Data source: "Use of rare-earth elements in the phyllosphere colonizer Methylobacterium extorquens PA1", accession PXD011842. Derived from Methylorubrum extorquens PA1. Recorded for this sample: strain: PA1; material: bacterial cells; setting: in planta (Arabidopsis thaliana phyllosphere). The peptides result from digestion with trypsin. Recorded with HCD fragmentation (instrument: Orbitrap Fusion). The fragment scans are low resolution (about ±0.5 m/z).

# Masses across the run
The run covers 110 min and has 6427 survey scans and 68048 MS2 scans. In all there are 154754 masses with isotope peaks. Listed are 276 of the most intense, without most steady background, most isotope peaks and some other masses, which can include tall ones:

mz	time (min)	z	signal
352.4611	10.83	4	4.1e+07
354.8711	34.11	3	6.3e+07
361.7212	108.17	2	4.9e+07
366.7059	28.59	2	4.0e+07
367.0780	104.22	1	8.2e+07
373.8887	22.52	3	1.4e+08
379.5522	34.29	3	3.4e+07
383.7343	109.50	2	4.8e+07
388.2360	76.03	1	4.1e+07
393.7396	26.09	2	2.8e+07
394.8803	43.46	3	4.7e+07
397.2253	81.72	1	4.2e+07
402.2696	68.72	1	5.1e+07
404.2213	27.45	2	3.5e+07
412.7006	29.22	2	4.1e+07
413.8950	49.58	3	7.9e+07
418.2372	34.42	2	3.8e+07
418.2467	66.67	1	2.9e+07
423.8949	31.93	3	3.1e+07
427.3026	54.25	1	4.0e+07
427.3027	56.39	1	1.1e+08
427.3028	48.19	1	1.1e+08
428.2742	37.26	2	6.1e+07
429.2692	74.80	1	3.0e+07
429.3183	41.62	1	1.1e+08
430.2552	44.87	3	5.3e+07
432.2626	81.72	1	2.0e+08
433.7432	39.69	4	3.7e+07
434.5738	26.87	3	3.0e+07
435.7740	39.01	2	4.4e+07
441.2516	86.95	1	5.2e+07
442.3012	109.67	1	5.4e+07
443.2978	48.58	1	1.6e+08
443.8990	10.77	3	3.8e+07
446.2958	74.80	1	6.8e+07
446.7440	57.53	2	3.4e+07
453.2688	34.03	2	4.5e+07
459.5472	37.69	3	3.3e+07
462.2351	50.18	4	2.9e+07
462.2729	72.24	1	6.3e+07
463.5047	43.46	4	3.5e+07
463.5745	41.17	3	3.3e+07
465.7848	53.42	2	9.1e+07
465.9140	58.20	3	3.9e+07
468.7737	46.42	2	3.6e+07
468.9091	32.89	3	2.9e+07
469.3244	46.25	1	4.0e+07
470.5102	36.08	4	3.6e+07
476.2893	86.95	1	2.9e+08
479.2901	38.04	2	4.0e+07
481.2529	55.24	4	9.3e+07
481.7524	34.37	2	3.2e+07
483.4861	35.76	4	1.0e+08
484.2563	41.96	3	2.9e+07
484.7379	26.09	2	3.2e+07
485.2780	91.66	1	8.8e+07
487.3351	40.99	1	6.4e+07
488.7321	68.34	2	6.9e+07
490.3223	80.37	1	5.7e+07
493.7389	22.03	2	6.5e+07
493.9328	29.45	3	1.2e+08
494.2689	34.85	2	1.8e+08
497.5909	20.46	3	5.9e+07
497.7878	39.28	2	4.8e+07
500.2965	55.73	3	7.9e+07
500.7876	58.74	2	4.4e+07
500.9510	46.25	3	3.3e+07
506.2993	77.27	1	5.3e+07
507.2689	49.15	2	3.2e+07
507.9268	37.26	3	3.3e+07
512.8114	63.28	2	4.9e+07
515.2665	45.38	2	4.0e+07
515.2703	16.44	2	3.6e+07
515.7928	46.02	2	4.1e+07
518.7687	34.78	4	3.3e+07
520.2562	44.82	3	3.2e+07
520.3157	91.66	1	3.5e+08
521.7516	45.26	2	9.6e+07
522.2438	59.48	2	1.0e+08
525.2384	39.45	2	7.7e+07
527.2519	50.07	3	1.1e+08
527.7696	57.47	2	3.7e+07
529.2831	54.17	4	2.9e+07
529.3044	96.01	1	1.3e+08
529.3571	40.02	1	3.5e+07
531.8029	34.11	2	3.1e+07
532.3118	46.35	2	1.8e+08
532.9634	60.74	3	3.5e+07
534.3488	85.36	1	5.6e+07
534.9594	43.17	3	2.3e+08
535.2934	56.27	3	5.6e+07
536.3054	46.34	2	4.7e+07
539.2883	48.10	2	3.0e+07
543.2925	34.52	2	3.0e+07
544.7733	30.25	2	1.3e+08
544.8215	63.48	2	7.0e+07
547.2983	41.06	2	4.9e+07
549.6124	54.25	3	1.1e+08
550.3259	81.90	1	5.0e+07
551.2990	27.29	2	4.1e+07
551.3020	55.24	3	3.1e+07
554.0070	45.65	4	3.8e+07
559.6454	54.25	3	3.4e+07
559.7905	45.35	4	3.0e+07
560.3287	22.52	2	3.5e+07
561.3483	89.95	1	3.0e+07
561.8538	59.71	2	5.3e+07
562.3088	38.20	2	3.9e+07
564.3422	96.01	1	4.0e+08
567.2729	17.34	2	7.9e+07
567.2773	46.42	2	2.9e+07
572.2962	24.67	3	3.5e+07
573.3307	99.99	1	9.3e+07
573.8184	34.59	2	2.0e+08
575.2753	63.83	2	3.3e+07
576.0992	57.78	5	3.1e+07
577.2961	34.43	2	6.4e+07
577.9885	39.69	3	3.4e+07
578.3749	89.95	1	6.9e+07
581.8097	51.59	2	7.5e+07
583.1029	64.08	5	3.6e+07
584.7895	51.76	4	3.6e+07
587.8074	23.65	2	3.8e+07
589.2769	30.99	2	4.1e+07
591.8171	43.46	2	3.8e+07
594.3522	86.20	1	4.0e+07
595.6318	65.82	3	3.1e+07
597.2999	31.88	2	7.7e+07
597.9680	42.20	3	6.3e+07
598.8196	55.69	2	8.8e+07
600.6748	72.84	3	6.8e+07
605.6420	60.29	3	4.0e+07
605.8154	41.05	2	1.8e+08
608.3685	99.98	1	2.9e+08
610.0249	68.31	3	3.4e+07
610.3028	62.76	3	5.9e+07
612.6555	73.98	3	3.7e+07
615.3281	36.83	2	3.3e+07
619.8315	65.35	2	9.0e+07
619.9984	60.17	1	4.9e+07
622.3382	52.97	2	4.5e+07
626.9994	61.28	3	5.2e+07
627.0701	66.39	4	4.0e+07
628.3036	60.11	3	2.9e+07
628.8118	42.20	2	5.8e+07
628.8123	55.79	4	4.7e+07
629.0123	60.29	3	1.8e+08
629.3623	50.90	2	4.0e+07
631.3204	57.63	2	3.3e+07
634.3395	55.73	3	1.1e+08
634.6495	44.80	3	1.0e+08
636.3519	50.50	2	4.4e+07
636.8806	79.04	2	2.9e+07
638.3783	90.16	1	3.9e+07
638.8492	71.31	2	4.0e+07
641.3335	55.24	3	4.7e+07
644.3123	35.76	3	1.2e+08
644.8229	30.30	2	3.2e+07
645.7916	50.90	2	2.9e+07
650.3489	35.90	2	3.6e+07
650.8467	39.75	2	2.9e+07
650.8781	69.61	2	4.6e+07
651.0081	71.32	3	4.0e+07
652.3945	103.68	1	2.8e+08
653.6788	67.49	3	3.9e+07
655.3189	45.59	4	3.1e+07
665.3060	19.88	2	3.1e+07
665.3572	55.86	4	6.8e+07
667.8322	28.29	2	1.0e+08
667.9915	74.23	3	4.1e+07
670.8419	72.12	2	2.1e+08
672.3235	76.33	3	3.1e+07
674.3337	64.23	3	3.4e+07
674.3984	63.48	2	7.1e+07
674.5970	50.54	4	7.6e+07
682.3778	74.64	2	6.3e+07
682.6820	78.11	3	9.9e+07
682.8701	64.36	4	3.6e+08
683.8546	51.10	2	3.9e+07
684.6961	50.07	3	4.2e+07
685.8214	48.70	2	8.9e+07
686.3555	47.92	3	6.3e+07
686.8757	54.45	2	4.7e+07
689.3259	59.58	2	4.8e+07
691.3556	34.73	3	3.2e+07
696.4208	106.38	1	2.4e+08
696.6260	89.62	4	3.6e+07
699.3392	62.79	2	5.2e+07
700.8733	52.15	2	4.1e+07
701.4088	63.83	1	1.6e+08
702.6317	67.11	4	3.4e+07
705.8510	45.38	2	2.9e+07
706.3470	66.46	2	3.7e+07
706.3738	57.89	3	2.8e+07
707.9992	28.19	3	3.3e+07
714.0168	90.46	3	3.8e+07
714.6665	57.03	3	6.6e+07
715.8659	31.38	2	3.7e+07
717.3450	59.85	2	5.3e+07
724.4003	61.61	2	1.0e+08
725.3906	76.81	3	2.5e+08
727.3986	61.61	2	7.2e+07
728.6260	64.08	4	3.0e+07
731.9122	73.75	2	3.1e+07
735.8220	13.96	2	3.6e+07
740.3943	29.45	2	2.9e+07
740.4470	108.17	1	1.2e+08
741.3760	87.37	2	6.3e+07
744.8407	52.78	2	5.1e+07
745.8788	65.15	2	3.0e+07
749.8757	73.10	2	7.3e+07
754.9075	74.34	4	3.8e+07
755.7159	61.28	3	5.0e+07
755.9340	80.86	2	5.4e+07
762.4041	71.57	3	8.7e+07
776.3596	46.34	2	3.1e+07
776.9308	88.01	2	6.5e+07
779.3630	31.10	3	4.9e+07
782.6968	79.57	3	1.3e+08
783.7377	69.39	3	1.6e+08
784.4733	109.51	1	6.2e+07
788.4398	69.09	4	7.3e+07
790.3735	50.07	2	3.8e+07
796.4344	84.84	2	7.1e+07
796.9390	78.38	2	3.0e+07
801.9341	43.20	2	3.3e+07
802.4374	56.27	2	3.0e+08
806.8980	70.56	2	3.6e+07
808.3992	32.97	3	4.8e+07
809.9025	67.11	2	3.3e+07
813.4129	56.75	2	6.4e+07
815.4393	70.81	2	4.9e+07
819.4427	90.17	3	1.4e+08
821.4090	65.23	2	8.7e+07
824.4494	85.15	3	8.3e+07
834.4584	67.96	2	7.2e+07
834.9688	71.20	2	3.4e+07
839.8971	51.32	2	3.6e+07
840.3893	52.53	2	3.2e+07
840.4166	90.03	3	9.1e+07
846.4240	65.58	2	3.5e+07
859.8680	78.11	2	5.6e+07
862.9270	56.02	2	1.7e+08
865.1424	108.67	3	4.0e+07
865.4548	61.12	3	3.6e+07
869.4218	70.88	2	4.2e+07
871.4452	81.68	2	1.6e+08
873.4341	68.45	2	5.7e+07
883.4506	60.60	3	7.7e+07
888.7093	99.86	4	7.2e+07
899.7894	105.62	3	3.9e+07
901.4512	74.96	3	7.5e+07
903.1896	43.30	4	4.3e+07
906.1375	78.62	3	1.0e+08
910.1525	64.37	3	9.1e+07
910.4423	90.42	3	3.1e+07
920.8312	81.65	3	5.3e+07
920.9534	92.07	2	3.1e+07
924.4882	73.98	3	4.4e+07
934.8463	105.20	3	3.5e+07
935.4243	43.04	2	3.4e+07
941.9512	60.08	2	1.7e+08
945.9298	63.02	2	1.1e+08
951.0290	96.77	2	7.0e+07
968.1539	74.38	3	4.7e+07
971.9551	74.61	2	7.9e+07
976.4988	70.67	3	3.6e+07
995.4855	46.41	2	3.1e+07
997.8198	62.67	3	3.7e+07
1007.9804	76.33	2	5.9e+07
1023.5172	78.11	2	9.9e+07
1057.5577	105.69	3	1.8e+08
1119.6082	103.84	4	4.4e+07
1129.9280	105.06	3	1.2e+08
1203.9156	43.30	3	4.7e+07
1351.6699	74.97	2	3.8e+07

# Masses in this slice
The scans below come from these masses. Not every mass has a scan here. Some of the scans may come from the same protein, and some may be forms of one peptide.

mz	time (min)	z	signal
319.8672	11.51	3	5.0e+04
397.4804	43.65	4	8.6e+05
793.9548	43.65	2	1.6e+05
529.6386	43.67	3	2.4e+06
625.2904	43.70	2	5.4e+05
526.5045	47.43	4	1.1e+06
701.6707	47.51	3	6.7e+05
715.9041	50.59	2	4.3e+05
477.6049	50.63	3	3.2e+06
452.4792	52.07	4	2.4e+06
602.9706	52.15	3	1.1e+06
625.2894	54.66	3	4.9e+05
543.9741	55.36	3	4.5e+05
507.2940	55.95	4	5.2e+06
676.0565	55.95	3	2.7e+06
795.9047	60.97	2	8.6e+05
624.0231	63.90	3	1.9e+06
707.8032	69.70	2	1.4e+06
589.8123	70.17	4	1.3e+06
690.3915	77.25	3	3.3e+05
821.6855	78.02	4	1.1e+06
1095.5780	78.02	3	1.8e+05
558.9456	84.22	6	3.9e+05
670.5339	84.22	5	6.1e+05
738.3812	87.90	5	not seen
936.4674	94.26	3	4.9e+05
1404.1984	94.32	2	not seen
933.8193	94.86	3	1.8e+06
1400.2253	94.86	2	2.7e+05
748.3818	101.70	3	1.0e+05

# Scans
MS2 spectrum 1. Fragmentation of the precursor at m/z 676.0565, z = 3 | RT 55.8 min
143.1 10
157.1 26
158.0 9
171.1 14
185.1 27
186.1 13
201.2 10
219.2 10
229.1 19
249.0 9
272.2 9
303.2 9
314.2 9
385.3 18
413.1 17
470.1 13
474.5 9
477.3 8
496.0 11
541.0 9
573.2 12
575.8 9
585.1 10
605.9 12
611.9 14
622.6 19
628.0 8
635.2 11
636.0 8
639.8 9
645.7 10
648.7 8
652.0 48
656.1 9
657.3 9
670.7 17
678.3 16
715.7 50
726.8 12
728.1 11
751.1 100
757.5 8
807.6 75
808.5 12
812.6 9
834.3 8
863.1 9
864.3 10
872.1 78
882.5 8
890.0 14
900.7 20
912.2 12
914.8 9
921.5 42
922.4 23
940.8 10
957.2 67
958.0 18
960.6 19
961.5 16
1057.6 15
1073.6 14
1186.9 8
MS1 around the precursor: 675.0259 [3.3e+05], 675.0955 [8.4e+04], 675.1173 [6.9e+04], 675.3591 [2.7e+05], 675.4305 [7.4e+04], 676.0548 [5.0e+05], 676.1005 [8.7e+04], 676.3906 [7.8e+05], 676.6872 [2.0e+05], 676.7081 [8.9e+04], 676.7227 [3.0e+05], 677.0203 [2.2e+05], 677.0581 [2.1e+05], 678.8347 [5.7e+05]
Suggested sequence: IAVELAGEGLISKEEAIKR (near certain)
Protein: Pyruvate, phosphate dikinase (ppdK, A0A1P8QT29, Methylorubrum extorquens)
Matched peaks:
  157.1 a2 or y1-H2O
  185.1 b2
  303.2 y2
  413.1 b4
  477.3 b10^2 or y13^3
  622.6 y11^2
  715.7 y13^2
  751.1 y14^2
  807.6 y15^2
  872.1 y16^2
  921.5 y17^2
  957.2 y18^2
  960.6 y8
  1073.6 y9
  1186.9 y10

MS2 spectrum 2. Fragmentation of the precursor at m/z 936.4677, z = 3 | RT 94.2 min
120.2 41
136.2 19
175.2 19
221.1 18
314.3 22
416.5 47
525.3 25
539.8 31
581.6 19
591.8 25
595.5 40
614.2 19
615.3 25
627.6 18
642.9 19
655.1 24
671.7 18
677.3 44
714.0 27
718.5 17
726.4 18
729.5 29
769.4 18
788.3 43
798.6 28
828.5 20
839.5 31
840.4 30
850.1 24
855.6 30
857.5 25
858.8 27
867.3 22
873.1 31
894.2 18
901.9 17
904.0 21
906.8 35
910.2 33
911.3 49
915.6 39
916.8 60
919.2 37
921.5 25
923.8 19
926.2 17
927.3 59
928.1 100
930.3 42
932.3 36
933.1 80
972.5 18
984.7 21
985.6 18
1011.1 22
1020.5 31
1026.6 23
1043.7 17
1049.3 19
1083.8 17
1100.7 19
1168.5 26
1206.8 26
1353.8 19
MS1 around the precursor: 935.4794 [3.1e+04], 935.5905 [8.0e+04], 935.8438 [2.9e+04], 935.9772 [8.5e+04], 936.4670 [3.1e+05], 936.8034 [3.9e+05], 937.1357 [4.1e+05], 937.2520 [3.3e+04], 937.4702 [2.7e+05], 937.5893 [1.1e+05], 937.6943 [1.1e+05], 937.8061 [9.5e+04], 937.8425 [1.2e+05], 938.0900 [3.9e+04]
Suggested sequence: NPSTGESALYGEFLINAQGEDVVAGIR (near certain)
Protein: Pyruvate, phosphate dikinase (ppdK, A0A1P8QT29, Methylorubrum extorquens)
Matched peaks:
  120.2 Imm-F
  136.2 Imm-Y
  175.2 y1
  416.5 y4
  671.7 y13^2
  677.3 b13^2
  726.4 b8-H2O
  729.5 y7
  839.5 b9-H2O
  857.5 b9
  915.6 y9
  1020.5 b10
  1026.6 y10-NH3
  1043.7 y10

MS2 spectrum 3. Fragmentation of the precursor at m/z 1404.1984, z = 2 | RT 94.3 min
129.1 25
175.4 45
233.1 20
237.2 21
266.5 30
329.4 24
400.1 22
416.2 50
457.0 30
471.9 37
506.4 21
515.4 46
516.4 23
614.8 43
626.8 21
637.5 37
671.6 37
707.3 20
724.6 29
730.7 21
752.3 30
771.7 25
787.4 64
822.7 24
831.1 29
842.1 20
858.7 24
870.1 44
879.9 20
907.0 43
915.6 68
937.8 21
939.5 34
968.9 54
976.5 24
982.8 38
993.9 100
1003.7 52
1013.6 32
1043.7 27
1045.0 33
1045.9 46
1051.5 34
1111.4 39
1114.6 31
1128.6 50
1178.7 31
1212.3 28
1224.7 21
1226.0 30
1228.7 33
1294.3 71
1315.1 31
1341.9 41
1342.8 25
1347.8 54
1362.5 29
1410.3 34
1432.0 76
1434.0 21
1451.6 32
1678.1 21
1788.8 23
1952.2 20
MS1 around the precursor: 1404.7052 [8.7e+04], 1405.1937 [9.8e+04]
The same neutral mass as scan 2, at another charge and at about the same time. Recurring here: that scan's y1, y4, y9, y10 and y13^2.
Suggested sequence: NPSTGESALYGEFLINAQGEDVVAGIR (near certain)
Protein: Pyruvate, phosphate dikinase (ppdK, A0A1P8QT29, Methylorubrum extorquens)
Matched peaks:
  175.4 y1
  400.1 b4
  416.2 y4
  457.0 b5
  515.4 y5
  614.8 y6
  671.6 y13^2
  858.7 y8
  915.6 y9
  976.5 y18^2
  1003.7 b10-NH3
  1043.7 y10
  1114.6 y11
  1228.7 y12
  1341.9 y13
  1342.8 y13 isotope

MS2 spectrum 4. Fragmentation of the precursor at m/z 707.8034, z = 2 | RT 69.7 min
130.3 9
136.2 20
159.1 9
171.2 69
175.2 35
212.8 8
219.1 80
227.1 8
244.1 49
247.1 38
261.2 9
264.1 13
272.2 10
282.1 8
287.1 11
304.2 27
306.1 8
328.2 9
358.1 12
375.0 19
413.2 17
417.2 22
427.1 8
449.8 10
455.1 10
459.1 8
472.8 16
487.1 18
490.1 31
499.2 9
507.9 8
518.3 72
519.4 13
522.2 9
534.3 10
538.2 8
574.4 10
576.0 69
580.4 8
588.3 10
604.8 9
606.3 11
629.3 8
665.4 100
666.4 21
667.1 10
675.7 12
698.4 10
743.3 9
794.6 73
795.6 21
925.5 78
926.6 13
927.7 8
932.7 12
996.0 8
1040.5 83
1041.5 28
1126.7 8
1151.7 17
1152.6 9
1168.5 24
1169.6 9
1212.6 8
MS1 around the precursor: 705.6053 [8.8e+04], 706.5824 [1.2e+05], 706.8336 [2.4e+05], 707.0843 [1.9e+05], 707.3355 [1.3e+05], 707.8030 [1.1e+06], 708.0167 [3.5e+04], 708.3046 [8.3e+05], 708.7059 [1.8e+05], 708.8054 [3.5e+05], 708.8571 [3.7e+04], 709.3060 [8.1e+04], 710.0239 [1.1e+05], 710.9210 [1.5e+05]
Suggested sequence: DMQDMEFTIER (near certain)
Protein: Pyruvate, phosphate dikinase (ppdK, A0A1P8QT29, Methylorubrum extorquens)
Matched peaks:
  175.2 y1
  219.1 a2
  247.1 b2
  287.1 y2-NH3
  304.2 y2
  358.1 b3-NH3
  375.0 b3
  417.2 y3
  490.1 b4
  518.3 y4
  519.4 y4 isotope
  665.4 y5
  666.4 y5 isotope
  794.6 y6
  795.6 y6 isotope
  925.5 y7
  926.6 y7 isotope
  1040.5 y8
  1041.5 y8 isotope
  1168.5 y9
  1169.6 y9 isotope
  1212.6 a10

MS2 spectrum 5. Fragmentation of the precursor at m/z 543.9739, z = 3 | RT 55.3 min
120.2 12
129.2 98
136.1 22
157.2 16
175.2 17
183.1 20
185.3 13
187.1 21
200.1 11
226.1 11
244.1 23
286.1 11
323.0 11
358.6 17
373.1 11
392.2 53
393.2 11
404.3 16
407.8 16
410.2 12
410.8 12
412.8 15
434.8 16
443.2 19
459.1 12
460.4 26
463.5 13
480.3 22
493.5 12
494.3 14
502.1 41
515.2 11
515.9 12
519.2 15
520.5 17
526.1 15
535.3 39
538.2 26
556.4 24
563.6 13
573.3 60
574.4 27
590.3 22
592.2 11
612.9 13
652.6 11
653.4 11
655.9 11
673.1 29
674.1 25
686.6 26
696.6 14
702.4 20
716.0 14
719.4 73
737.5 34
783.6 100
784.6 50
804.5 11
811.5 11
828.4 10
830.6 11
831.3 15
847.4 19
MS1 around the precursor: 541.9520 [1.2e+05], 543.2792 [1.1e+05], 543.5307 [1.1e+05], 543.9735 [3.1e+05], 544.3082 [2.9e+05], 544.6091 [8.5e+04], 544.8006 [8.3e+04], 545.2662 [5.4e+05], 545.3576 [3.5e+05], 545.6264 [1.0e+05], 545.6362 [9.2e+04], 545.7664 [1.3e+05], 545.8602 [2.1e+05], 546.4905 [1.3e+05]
Suggested sequence: (carb)-RFGDAEKPLLVSVR (very likely)
Protein: Pyruvate, phosphate dikinase (ppdK, A0A1P8QT29, Methylorubrum extorquens)
Matched peaks:
  120.2 Imm-F
  157.2 y1-H2O
  175.2 y1
  200.1 b1
  392.2 y7^2
  460.4 y4
  519.2 b4
  538.2 p-H2O^3
  556.4 y10^2 or y5-NH3
  573.3 y5 or b5-NH3
  590.3 b5
  686.6 y6
  716.0 y13^2
  719.4 b6
  783.6 y7
  784.6 y7 isotope
  847.4 b7

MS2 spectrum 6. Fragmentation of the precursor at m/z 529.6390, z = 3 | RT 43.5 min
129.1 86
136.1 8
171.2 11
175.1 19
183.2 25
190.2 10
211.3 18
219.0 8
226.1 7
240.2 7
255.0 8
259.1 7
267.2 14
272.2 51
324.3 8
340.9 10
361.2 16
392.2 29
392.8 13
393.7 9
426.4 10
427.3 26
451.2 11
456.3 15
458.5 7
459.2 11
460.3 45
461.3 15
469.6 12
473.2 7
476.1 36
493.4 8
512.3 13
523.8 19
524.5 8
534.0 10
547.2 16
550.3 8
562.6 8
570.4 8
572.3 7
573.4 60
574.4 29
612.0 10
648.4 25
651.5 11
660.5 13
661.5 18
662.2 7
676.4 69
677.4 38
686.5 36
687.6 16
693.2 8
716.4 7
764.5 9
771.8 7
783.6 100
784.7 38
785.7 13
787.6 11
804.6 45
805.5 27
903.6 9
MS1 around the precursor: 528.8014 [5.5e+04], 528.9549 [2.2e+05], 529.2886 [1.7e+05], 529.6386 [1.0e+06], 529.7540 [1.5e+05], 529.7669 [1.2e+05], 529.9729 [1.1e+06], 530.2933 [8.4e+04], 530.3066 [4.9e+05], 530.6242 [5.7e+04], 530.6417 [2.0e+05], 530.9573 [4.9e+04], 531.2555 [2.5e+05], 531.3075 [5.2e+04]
Against scan 5, this peptide measures about 43.00 Da lighter. Shared peaks include scan 5's y1, y4, y6, y7, y7^2 and y13^2. Shifted by that mass: scan 5's b4 to 476.1, b5 to 547.2, b6 to 676.4, b7 to 804.6.
Suggested sequence: RFGDAEKPLLVSVR (near certain)
Protein: Pyruvate, phosphate dikinase (ppdK, A0A1P8QT29, Methylorubrum extorquens)
Matched peaks:
  129.1 a1
  175.1 y1
  361.2 y3 or b3
  392.2 y7^2
  451.2 b8^2
  456.3 y8^2
  459.2 b4-NH3
  460.3 y4
  461.3 y4 isotope
  476.1 b4
  523.8 p-H2O^3
  547.2 b5
  573.4 y5
  574.4 y5 isotope
  648.4 a6 or b12-H2O^2
  676.4 b6
  677.4 b6 isotope
  686.5 y6
  687.6 y6 isotope
  716.4 y13^2
  783.6 y7
  784.7 y7 isotope
  804.6 b7
  805.5 b7 isotope

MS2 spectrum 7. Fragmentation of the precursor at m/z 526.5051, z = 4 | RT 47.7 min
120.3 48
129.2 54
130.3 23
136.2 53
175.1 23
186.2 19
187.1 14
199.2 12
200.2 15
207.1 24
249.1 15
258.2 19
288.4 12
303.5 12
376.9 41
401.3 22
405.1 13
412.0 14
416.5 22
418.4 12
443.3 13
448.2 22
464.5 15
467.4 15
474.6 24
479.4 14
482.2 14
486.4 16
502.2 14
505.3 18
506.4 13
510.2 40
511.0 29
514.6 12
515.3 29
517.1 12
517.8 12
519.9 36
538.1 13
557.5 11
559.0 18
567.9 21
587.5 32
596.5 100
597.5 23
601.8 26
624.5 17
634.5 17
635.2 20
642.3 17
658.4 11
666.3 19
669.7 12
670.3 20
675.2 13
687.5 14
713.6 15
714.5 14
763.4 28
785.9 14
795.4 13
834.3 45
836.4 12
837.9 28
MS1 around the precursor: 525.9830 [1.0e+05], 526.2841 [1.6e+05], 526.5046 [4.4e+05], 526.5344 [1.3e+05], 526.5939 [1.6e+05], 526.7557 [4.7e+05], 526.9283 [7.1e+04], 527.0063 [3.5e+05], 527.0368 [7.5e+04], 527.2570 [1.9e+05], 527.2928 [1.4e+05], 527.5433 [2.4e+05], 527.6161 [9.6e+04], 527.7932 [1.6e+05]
Suggested sequence: TKWVYSFGDGKAEGEAAMR (near certain)
Protein: Pyruvate, phosphate dikinase (ppdK, A0A1P8QT29, Methylorubrum extorquens)
Matched peaks:
  120.3 Imm-F
  136.2 Imm-Y
  175.1 y1
  258.2 b4^2
  448.2 y4
  482.2 y9^2
  510.2 y10^2
  515.3 b4
  567.9 y11^2
  596.5 y12^2
  635.2 b11^2
  713.6 y14^2
  763.4 y7
  834.3 y8

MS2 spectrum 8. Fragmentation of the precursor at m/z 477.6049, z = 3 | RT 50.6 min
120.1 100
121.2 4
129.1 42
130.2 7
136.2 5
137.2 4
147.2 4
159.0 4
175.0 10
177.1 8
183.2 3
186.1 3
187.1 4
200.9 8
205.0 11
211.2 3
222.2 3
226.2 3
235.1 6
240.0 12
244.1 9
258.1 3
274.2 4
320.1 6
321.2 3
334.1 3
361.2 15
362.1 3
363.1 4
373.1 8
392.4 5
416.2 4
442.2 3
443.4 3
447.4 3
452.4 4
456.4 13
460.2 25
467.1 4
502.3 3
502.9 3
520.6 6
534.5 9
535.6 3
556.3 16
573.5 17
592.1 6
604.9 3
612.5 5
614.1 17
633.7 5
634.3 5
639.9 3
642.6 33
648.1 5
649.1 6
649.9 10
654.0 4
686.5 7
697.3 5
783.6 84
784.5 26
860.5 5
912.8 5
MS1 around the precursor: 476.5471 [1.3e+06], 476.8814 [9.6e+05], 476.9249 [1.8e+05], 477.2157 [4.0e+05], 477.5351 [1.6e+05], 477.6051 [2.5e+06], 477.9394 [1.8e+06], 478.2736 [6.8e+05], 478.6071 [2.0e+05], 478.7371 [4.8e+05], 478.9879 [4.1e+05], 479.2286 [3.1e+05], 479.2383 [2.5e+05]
Against scan 6, the neutral mass is about 156.10 Da lighter. Recurring here: that scan's y1, y4, y5, y6, y7, y7^2 and y8^2. Moved by the same mass: that scan's b4 to 320.1 (b3 here).
Suggested sequence: FGDAEKPLLVSVR (near certain)
Protein: Pyruvate, phosphate dikinase (ppdK, A0A1P8QT29, Methylorubrum extorquens)
Matched peaks:
  120.1 Imm-F
  175.0 y1
  177.1 a2
  205.0 b2
  274.2 y2
  320.1 b3
  361.2 y3
  362.1 y3 isotope
  373.1 b4-H2O or b7^2
  392.4 y7^2
  456.4 y8^2
  460.2 y4
  556.3 y10^2 or y5-NH3
  573.5 y5
  614.1 y11^2
  642.6 y12^2
  686.5 y6
  783.6 y7
  784.5 y7 isotope

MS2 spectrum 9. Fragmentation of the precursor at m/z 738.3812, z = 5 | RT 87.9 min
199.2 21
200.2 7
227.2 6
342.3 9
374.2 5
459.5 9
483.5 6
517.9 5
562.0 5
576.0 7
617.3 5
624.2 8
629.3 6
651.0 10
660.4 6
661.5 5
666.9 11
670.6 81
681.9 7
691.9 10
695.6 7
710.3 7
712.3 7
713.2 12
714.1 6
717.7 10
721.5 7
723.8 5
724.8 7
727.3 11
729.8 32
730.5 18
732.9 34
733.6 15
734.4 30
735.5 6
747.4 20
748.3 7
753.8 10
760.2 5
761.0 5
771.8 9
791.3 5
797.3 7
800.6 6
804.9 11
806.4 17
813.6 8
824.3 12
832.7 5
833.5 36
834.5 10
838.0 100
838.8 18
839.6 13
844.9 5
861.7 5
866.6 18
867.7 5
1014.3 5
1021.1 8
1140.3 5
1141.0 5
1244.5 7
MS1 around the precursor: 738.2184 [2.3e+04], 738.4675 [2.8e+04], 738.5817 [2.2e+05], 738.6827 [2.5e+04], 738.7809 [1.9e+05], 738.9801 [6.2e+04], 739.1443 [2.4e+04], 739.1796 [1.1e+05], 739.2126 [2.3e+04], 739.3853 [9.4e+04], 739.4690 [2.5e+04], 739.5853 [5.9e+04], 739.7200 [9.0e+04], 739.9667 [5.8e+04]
Suggested sequence: LLDPPLHEFLPHTDEEIREVMSATGISEDKIR (very likely)
Protein: Pyruvate, phosphate dikinase (ppdK, A0A1P8QT29, Methylorubrum extorquens)
Matched peaks:
  199.2 a2
  227.2 b2
  342.3 b3
  374.2 y6^2
  459.5 y8^2
  660.4 y5
  730.5 y6-NH3
  747.4 y6
  748.3 y6 isotope
  806.4 y21^3
  813.6 b14^2
  1140.3 y20^2

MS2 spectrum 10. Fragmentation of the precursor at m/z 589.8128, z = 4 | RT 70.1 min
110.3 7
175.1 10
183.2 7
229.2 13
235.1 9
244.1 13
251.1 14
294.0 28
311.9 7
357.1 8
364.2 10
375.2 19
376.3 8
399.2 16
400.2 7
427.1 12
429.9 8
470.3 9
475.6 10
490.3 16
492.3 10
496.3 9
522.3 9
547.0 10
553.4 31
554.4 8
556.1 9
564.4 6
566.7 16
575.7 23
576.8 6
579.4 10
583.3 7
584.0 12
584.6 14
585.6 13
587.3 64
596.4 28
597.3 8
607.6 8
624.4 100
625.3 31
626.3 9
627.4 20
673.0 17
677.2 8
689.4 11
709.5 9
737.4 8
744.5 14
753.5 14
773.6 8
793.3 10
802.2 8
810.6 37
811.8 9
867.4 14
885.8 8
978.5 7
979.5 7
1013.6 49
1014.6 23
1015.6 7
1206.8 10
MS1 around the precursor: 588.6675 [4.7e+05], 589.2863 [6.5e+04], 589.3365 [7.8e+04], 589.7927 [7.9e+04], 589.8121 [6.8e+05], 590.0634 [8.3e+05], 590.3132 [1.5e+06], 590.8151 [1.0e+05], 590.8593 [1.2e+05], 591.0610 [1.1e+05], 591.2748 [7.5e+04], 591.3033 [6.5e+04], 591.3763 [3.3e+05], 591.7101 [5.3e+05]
Suggested sequence: RIEPGALDQLLHPTIDPDAER (near certain)
Protein: Pyruvate, phosphate dikinase (ppdK, A0A1P8QT29, Methylorubrum extorquens)
Matched peaks:
  110.3 Imm-H
  175.1 y1
  375.2 y3
  399.2 b3
  490.3 y4
  496.3 b4
  553.4 b5
  554.4 b5 isotope
  575.7 y10^2
  587.3 y5
  624.4 b6
  625.3 b6 isotope
  709.5 a7
  737.4 b7
  810.6 y14^2
  867.4 y15^2
  885.8 b16^2
  979.5 y18^2
  1013.6 y9
  1014.6 y9 isotope
  1206.8 b11

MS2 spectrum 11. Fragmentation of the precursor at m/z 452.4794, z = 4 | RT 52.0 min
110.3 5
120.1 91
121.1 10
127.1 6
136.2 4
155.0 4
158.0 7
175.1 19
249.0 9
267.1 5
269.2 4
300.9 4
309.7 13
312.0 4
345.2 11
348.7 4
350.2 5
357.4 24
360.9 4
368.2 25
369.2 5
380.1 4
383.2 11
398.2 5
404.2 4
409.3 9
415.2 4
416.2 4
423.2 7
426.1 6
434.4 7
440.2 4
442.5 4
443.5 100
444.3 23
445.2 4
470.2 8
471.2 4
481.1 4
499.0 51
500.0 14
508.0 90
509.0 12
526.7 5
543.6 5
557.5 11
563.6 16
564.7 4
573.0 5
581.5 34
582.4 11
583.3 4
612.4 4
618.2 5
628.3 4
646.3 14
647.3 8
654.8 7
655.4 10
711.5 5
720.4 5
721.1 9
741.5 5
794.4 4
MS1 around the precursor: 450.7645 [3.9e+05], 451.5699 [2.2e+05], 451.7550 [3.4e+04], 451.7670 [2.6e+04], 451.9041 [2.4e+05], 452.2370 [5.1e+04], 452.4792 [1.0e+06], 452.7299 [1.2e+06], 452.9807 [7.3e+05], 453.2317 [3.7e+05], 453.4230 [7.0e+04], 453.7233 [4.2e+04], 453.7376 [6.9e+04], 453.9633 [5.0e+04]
Suggested sequence: TEHMFFEGDRIVAVR (near certain)
Protein: Pyruvate, phosphate dikinase (ppdK, A0A1P8QT29, Methylorubrum extorquens)
Matched peaks:
  120.1 Imm-F
  175.1 y1
  345.2 y3
  350.2 b3-H2O
  357.4 y6^2
  368.2 b3
  369.2 b3 isotope
  443.5 y8^2
  444.3 y4
  445.2 y4 isotope
  499.0 y9-H2O^2 or b4
  508.0 y9^2
  557.5 y5
  581.5 y10^2
  628.3 b5-H2O
  646.3 b5
  720.4 y12^2

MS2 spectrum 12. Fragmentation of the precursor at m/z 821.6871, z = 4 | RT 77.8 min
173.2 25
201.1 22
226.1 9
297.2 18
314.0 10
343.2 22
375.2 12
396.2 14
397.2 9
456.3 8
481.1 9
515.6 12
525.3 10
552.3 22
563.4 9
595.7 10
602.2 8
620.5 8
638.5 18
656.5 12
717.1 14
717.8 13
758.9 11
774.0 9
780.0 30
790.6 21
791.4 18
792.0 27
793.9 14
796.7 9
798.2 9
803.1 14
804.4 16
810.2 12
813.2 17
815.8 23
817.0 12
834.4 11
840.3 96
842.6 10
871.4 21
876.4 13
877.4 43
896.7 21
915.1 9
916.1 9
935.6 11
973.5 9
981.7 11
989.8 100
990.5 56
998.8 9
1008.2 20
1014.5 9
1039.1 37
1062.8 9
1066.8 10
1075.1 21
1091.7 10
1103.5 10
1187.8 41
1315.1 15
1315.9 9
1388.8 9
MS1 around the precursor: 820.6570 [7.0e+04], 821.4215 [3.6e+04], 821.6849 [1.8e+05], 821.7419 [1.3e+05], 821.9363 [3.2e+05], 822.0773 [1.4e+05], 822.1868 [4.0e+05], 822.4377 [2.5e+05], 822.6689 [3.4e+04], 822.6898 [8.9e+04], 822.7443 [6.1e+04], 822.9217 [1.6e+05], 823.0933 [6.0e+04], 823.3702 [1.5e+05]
Suggested sequence: TVIATGLPASPGAAVGEIVFNSEEAEAAKKAER (very likely)
Protein: Pyruvate, phosphate dikinase (ppdK, A0A1P8QT29, Methylorubrum extorquens)
Matched peaks:
  173.2 a2
  201.1 b2
  375.2 y3
  525.3 b6-H2O
  638.5 b7-H2O
  656.5 b7
  717.1 y13^2 or y20^3
  790.6 y14^2
  792.0 y23^3
  840.3 y15^2
  896.7 y16^2
  973.5 y9
  989.8 y18^2
  990.5 b11-H2O
  1039.1 y19^2
  1091.7 b23^2
  1315.1 y26^2

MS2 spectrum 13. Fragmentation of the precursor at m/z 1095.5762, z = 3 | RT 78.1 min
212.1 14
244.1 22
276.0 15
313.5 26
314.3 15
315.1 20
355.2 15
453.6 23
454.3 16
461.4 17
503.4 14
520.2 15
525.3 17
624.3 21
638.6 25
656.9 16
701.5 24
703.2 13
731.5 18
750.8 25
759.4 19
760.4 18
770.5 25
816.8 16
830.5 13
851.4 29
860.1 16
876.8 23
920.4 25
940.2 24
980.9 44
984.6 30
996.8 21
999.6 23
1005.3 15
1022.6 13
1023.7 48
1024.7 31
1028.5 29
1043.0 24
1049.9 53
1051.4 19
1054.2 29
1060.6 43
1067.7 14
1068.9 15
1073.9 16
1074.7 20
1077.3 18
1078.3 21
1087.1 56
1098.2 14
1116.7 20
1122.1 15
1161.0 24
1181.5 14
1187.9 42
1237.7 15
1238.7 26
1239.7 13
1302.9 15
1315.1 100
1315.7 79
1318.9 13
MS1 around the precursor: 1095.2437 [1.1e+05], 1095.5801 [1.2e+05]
Suggested sequence: TVIATGLPASPGAAVGEIVFN(deam)SEEAEAAKKAER (long shot); alternatively TVIATGLPASPGAAVGEIVFNSEEAEAAKKAER as its M+1 isotope (long shot)
Protein: Pyruvate, phosphate dikinase (ppdK, A0A1P8QT29, Methylorubrum extorquens), if the peptide is right
Matched peaks, taking the likeliest candidate:
  314.3 b3
  503.4 y4
  525.3 b6-H2O
  1187.9 y23^2
  1315.1 y26^2

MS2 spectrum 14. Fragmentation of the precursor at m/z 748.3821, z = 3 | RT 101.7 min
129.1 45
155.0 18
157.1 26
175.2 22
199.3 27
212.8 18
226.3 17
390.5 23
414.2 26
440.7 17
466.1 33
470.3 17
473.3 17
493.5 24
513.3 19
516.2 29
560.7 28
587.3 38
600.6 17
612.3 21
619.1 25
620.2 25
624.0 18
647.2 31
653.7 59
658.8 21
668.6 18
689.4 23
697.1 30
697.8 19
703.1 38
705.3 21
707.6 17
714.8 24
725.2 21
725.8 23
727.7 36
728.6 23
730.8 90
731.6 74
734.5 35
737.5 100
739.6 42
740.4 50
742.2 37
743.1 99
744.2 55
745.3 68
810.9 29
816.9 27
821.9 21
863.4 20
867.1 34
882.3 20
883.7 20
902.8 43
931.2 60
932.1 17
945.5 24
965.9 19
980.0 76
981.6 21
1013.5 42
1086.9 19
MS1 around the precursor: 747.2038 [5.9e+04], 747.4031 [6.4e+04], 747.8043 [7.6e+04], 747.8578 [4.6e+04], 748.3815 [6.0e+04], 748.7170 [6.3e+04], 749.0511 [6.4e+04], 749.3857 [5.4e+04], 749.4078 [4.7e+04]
Relative to scan 10, this peptide measures about 113.10 Da lighter. The peaks in common include that scan's y1, y5, y9, y15^2 and y18^2.
Suggested sequence: (carb)-IEPGALDQLLHPTIDPDAER (very likely)
Protein: Pyruvate, phosphate dikinase (ppdK, A0A1P8QT29, Methylorubrum extorquens)
Matched peaks:
  129.1 a1
  157.1 b1
  175.2 y1
  473.3 y4-NH3
  587.3 y5
  653.7 y18^3
  714.8 b13^2
  867.1 y15^2
  902.8 y16^2
  931.2 y17^2
  980.0 y18^2
  1013.5 y9

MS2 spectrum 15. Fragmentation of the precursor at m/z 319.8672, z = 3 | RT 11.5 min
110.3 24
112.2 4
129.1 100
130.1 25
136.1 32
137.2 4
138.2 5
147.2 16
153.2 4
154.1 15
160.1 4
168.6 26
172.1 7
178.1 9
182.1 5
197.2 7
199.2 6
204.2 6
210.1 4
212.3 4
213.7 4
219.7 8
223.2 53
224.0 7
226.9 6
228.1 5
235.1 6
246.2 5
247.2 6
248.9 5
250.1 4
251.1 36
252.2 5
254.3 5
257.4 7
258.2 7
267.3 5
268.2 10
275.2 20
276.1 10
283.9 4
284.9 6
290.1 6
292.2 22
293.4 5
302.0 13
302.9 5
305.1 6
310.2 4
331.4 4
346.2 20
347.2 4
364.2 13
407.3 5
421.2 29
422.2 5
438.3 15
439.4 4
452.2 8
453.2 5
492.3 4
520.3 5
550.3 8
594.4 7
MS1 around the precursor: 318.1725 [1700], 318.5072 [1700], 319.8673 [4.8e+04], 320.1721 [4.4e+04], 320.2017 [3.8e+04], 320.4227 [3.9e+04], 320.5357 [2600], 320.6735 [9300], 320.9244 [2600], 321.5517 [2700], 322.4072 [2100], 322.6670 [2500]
Suggested sequence: HLIGVYKK (near certain)
Protein: Pyruvate, phosphate dikinase (ppdK, A0A1P8QT29, Methylorubrum extorquens)
Matched peaks:
  129.1 y1-H2O
  136.1 Imm-Y
  147.2 y1
  219.7 y3^2
  223.2 a2
  251.1 b2
  275.2 y2
  346.2 b3-H2O
  364.2 b3
  421.2 b4
  422.2 b4 isotope
  438.3 y3
  439.4 y3 isotope
  520.3 b5
  594.4 y5

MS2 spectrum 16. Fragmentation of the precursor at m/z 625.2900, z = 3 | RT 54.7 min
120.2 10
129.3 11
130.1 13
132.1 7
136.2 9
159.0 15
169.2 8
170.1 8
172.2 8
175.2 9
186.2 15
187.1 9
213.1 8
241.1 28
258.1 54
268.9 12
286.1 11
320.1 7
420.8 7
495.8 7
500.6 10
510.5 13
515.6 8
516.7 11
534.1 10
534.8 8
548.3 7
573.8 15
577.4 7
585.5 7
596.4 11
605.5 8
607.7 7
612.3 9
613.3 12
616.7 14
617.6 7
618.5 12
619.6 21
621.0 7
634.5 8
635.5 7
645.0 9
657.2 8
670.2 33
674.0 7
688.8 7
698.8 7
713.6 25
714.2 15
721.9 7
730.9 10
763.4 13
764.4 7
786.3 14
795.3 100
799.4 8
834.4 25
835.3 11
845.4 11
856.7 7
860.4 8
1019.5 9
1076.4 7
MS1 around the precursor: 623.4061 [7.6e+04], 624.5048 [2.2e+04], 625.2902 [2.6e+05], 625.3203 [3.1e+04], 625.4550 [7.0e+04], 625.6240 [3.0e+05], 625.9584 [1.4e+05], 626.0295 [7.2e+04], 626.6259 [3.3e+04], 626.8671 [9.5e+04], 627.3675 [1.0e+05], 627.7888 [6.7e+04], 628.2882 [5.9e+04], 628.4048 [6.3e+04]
Relative to scan 7, the neutral mass is about 229.14 Da lighter. Shared peaks include that scan's y1, y7, y8, y10^2, y12^2 and y14^2. Shifted by that mass: scan 7's b4 to 286.1 (b2 here).
Suggested sequence: WVYSFGDGKAEGEAAMR (near certain)
Protein: Pyruvate, phosphate dikinase (ppdK, A0A1P8QT29, Methylorubrum extorquens)
Matched peaks:
  120.2 Imm-F
  136.2 Imm-Y
  175.2 y1
  258.1 a2
  286.1 b2
  510.5 y10^2
  577.4 y5
  596.4 y12^2
  619.6 p-H2O^3
  621.0 b11^2
  634.5 y6
  670.2 y13^2
  713.6 y14^2
  714.2 b13^2
  763.4 y7
  764.4 y7 isotope
  795.3 y15^2
  834.4 y8
  835.3 y8 isotope
  1019.5 y10

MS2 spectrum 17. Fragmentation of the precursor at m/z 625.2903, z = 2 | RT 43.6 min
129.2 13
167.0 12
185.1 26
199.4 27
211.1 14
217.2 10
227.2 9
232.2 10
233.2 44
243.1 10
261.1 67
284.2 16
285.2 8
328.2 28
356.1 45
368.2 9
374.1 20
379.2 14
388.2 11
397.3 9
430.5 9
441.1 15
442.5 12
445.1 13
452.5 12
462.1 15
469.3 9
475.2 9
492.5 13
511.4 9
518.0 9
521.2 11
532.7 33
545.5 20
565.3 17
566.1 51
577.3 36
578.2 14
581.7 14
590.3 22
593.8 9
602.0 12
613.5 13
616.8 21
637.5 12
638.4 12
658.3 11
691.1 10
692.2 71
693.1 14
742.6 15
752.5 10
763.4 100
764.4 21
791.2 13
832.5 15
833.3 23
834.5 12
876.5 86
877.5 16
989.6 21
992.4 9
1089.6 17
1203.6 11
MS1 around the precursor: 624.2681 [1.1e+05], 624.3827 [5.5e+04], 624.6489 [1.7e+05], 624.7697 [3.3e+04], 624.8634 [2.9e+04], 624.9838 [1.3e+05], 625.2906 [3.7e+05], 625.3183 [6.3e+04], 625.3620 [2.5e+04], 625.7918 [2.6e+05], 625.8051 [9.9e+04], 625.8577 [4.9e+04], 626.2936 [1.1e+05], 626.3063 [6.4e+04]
Suggested sequence: EMILADDTEGR (near certain)
Protein: Pyruvate, phosphate dikinase (ppdK, A0A1P8QT29, Methylorubrum extorquens)
Matched peaks:
  232.2 y2
  233.2 a2
  243.1 b2-H2O
  261.1 b2
  356.1 b3-H2O
  374.1 b3
  445.1 y4-NH3
  462.1 y4
  469.3 b4-H2O
  577.3 y5
  578.2 y5 isotope
  692.2 y6
  693.1 y6 isotope
  763.4 y7
  764.4 y7 isotope
  876.5 y8
  877.5 y8 isotope
  989.6 y9

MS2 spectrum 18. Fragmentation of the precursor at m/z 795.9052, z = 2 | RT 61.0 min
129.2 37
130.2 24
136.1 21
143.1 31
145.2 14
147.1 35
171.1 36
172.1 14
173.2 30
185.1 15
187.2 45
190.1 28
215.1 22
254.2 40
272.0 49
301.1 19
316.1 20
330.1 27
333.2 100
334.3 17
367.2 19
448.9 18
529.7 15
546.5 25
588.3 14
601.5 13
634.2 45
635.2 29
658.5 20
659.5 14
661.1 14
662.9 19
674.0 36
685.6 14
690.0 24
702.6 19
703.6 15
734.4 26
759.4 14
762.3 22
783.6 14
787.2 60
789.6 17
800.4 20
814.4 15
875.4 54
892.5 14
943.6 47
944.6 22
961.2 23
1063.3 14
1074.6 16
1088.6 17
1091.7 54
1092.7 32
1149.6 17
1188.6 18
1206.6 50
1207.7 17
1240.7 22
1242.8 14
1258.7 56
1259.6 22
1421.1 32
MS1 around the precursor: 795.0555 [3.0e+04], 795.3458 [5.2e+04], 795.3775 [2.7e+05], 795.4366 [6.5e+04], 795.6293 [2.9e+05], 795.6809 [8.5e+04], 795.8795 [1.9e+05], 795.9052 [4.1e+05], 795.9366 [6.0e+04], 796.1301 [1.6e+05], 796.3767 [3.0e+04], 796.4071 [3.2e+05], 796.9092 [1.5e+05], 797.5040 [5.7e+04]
Suggested sequence: GLTLDTDLKADDWK (near certain)
Protein: Pyruvate, phosphate dikinase (ppdK, A0A1P8QT29, Methylorubrum extorquens)
Matched peaks:
  129.2 y1-H2O
  143.1 a2
  147.1 y1
  171.1 b2
  254.2 b3-H2O
  272.0 b3
  316.1 y2-NH3
  333.2 y2
  367.2 b4-H2O
  546.5 y9^2
  601.5 b6
  634.2 y5
  762.3 y6
  787.2 p-H2O^2
  875.4 y7
  1074.6 y9-NH3
  1091.7 y9
  1092.7 y9 isotope
  1188.6 y10-H2O
  1206.6 y10
  1207.7 y10 isotope
  1240.7 b12-H2O
  1258.7 b12
  1259.6 b12 isotope

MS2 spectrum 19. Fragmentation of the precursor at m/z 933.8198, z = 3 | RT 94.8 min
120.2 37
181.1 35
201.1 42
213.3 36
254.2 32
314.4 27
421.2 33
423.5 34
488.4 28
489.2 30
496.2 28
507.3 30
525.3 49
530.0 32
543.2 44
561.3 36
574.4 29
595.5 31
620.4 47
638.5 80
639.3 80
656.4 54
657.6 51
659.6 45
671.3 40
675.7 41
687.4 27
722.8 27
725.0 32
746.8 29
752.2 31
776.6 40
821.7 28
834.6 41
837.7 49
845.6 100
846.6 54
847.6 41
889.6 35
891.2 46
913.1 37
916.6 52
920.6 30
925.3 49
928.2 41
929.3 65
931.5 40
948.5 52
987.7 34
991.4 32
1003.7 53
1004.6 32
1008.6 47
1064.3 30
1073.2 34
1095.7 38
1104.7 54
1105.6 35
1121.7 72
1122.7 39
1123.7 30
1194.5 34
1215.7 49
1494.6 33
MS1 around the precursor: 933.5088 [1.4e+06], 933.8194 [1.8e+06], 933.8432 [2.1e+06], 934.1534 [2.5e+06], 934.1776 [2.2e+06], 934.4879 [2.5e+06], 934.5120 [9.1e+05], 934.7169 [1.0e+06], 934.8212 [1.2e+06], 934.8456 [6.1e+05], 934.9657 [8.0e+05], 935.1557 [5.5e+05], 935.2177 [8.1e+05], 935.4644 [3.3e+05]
Relative to scan 12, the neutral mass is about 484.28 Da lighter. Shared peaks include that scan's b2 and b7. Shifted by that mass: that scan's y9 to 489.2 (y5 here).
Suggested sequence: TVIATGLPASPGAAVGEIVFNSEEAEAAK (very likely)
Protein: Pyruvate, phosphate dikinase (ppdK, A0A1P8QT29, Methylorubrum extorquens)
Matched peaks:
  120.2 Imm-F
  201.1 b2
  314.4 b3
  489.2 y5
  525.3 b6-H2O
  595.5 b14-H2O^2
  656.4 b7
  746.8 b17^2
  948.5 y9
  1008.6 b11
  1194.5 y11

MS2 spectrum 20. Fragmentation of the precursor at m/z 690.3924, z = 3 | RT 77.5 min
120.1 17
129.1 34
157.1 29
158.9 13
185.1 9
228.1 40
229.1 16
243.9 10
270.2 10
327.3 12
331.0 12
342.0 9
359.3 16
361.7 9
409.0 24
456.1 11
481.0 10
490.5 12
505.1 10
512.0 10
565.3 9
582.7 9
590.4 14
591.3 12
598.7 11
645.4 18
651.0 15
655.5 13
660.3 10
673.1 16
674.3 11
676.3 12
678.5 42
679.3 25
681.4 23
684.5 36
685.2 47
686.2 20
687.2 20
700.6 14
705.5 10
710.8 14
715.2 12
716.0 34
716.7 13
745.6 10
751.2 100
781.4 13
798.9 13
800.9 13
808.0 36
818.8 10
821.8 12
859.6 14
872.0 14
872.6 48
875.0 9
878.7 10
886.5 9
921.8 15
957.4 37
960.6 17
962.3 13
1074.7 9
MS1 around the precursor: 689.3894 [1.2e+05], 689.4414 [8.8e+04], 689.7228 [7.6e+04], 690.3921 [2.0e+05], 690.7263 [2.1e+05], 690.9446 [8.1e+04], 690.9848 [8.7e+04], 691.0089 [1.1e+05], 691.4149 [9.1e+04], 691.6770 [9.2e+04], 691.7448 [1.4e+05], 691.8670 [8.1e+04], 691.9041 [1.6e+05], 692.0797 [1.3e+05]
Against scan 1, this peptide measures about 43.01 Da heavier. Shared peaks include that scan's y8, y14^2, y16^2, y17^2 and y18^2. Shifted by that mass: that scan's b2 to 228.1, b4 to 456.1.
Suggested sequence: (carb)-IAVELAGEGLISKEEAIKR (very likely)
Protein: Pyruvate, phosphate dikinase (ppdK, A0A1P8QT29, Methylorubrum extorquens)
Matched peaks:
  129.1 a1
  157.1 b1
  228.1 b2
  327.3 b3
  456.1 b4
  481.0 y8^2
  598.7 b12^2
  684.5 p-H2O^3
  687.2 y12^2
  751.2 y14^2
  872.0 y16^2
  921.8 y17^2
  957.4 y18^2
  960.6 y8

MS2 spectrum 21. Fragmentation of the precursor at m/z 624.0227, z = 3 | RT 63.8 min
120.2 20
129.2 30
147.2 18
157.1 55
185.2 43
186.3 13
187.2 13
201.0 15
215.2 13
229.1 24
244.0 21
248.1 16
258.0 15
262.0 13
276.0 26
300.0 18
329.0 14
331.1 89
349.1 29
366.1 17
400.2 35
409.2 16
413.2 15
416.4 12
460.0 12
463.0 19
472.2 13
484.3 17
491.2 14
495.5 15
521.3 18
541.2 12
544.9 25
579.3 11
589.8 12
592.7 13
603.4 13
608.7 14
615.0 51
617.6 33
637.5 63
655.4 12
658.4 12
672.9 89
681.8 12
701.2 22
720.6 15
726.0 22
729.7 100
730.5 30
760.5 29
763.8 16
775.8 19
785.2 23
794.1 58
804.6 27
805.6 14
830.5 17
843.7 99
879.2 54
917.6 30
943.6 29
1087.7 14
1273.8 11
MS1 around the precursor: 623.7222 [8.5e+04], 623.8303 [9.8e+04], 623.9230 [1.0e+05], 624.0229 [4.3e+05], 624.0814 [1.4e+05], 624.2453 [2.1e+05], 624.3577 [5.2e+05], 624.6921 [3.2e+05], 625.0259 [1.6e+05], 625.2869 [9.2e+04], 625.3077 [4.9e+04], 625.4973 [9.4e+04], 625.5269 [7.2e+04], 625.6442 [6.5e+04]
Compared with scan 1, this peptide measures about 156.10 Da lighter. Shared peaks include that scan's b2 and b4. Moved by the same mass, divided by the ion's charge: scan 1's y2 to 147.2 (y1 here), y8 to 804.6 (y7 here), y9 to 917.6 (y8 here), y13^2 to 637.5 (y12^2 here), y14^2 to 672.9 (y13^2 here).
Suggested sequence: IAVELAGEGLISKEEAIK (near certain)
Protein: Pyruvate, phosphate dikinase (ppdK, A0A1P8QT29, Methylorubrum extorquens)
Matched peaks:
  129.2 y1-H2O
  147.2 y1
  157.1 a2
  185.2 b2
  331.1 y3
  413.2 b4
  579.3 b6-H2O
  637.5 y12^2
  672.9 y13^2
  720.6 y14-H2O^2
  729.7 y14^2
  785.2 y15-H2O^2
  794.1 y15^2
  804.6 y7
  805.6 y7 isotope
  843.7 y16^2
  879.2 y17^2
  917.6 y8
  1087.7 y10
  1273.8 y12

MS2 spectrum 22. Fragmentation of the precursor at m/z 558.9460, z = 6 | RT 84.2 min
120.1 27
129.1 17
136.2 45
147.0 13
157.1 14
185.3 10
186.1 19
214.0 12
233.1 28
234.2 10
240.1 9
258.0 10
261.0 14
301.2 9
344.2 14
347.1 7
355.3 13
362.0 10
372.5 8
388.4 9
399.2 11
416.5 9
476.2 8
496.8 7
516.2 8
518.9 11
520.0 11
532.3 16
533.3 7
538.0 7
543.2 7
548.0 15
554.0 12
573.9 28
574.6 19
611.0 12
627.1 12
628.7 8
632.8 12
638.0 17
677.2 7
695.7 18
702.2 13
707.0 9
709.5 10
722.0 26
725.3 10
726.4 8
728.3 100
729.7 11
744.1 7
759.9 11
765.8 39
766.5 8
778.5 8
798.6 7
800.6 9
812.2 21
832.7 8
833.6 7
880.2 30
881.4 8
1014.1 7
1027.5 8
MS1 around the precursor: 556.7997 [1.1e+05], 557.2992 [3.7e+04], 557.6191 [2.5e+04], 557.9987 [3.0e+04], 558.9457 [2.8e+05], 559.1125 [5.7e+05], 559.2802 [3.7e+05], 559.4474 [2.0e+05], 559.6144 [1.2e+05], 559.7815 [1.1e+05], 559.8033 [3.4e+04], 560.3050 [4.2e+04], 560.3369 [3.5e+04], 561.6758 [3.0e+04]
Suggested sequence: FITMYSNVVLGVEHHAFEEALEHYKEQK (very likely)
Protein: Pyruvate, phosphate dikinase (ppdK, A0A1P8QT29, Methylorubrum extorquens)
Matched peaks:
  120.1 Imm-F
  129.1 y1-H2O
  136.2 Imm-Y
  147.0 y1
  233.1 a2
  261.0 b2
  344.2 b3-H2O
  362.0 b3
  532.3 y4
  533.3 y4 isotope
  538.0 y8^2
  632.8 y15^3
  677.2 y5-H2O
  725.3 b6-H2O
  765.8 y19^3
  798.6 y20^3
  880.2 y14^2
  1027.5 a9

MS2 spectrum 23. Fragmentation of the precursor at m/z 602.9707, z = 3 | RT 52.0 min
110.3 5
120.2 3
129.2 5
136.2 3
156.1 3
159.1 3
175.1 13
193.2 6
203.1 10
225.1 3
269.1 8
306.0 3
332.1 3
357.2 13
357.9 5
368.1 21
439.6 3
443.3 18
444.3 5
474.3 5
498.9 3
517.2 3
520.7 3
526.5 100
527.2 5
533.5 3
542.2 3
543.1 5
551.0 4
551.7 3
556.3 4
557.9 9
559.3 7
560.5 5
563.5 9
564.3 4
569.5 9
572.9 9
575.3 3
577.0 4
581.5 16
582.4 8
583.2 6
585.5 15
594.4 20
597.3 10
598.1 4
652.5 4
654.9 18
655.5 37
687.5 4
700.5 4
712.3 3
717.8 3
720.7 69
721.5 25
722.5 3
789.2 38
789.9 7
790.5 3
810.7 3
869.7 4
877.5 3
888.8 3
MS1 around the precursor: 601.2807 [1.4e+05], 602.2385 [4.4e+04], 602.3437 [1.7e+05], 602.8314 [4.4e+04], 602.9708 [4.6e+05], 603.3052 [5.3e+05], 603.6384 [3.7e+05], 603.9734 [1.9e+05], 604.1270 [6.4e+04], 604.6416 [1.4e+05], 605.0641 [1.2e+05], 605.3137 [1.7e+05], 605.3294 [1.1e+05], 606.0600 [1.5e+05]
The same neutral mass as scan 11, in a different charge state and at about the same time. Shared peaks include scan 11's b3, y1, y6^2, y8^2, y10^2 and y12^2.
Suggested sequence: TEHMFFEGDRIVAVR (near certain)
Protein: Pyruvate, phosphate dikinase (ppdK, A0A1P8QT29, Methylorubrum extorquens)
Matched peaks:
  175.1 y1
  203.1 a2
  357.2 y6^2
  368.1 b3
  443.3 y8^2
  526.5 y13^3
  563.5 y14-H2O^3
  569.5 y14^3
  581.5 y10^2
  597.3 p-H2O^3
  654.9 y11^2
  720.7 y12^2
  789.2 y13^2

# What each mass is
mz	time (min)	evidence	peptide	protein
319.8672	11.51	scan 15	HLIGVYKK	ppdK
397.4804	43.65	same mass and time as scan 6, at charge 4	RFGDAEKPLLVSVR	ppdK
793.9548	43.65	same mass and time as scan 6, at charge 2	RFGDAEKPLLVSVR	ppdK
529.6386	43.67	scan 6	RFGDAEKPLLVSVR	ppdK
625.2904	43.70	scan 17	EMILADDTEGR	ppdK
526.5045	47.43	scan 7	TKWVYSFGDGKAEGEAAMR	ppdK
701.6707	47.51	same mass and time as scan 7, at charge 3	TKWVYSFGDGKAEGEAAMR	ppdK
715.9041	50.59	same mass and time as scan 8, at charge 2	FGDAEKPLLVSVR	ppdK
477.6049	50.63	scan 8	FGDAEKPLLVSVR	ppdK
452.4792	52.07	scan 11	TEHMFFEGDRIVAVR	ppdK
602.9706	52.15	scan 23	TEHMFFEGDRIVAVR	ppdK
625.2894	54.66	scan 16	WVYSFGDGKAEGEAAMR	ppdK
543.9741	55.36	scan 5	(carb)-RFGDAEKPLLVSVR	ppdK
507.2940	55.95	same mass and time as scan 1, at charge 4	IAVELAGEGLISKEEAIKR	ppdK
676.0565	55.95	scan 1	IAVELAGEGLISKEEAIKR	ppdK
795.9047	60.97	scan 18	GLTLDTDLKADDWK	ppdK
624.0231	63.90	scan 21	IAVELAGEGLISKEEAIK	ppdK
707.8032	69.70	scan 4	DMQDMEFTIER	ppdK
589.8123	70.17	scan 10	RIEPGALDQLLHPTIDPDAER	ppdK
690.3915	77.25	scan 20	(carb)-IAVELAGEGLISKEEAIKR	ppdK
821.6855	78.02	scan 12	TVIATGLPASPGAAVGEIVFNSEEAEAAKKAER	ppdK
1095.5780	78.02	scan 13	TVIATGLPASPGAAVGEIVFN(deam)SEEAEAAKKAER (only a guess)	ppdK, if the peptide is right
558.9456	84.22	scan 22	FITMYSNVVLGVEHHAFEEALEHYKEQK	ppdK
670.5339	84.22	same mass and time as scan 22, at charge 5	FITMYSNVVLGVEHHAFEEALEHYKEQK	ppdK
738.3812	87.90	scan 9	LLDPPLHEFLPHTDEEIREVMSATGISEDKIR	ppdK
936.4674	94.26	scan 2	NPSTGESALYGEFLINAQGEDVVAGIR	ppdK
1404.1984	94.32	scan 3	NPSTGESALYGEFLINAQGEDVVAGIR	ppdK
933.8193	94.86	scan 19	TVIATGLPASPGAAVGEIVFNSEEAEAAK	ppdK
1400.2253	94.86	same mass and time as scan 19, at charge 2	TVIATGLPASPGAAVGEIVFNSEEAEAAK	ppdK
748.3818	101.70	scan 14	(carb)-IEPGALDQLLHPTIDPDAER	ppdK

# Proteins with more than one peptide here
- Scans 1, 2, 3, 4, 5, 6, 7, 8, 9, 10, 11, 12, 14, 15, 16, 17, 18, 19, 20, 21, 22 and 23: 18 peptides of Pyruvate, phosphate dikinase (ppdK, A0A1P8QT29, Methylorubrum extorquens). These scans cover residues 2-20, 83-96, 140-189, 263-289, 333-343, 364-435, 575-600 and 631-662 of its 888 residues. Scan 13 may belong here too.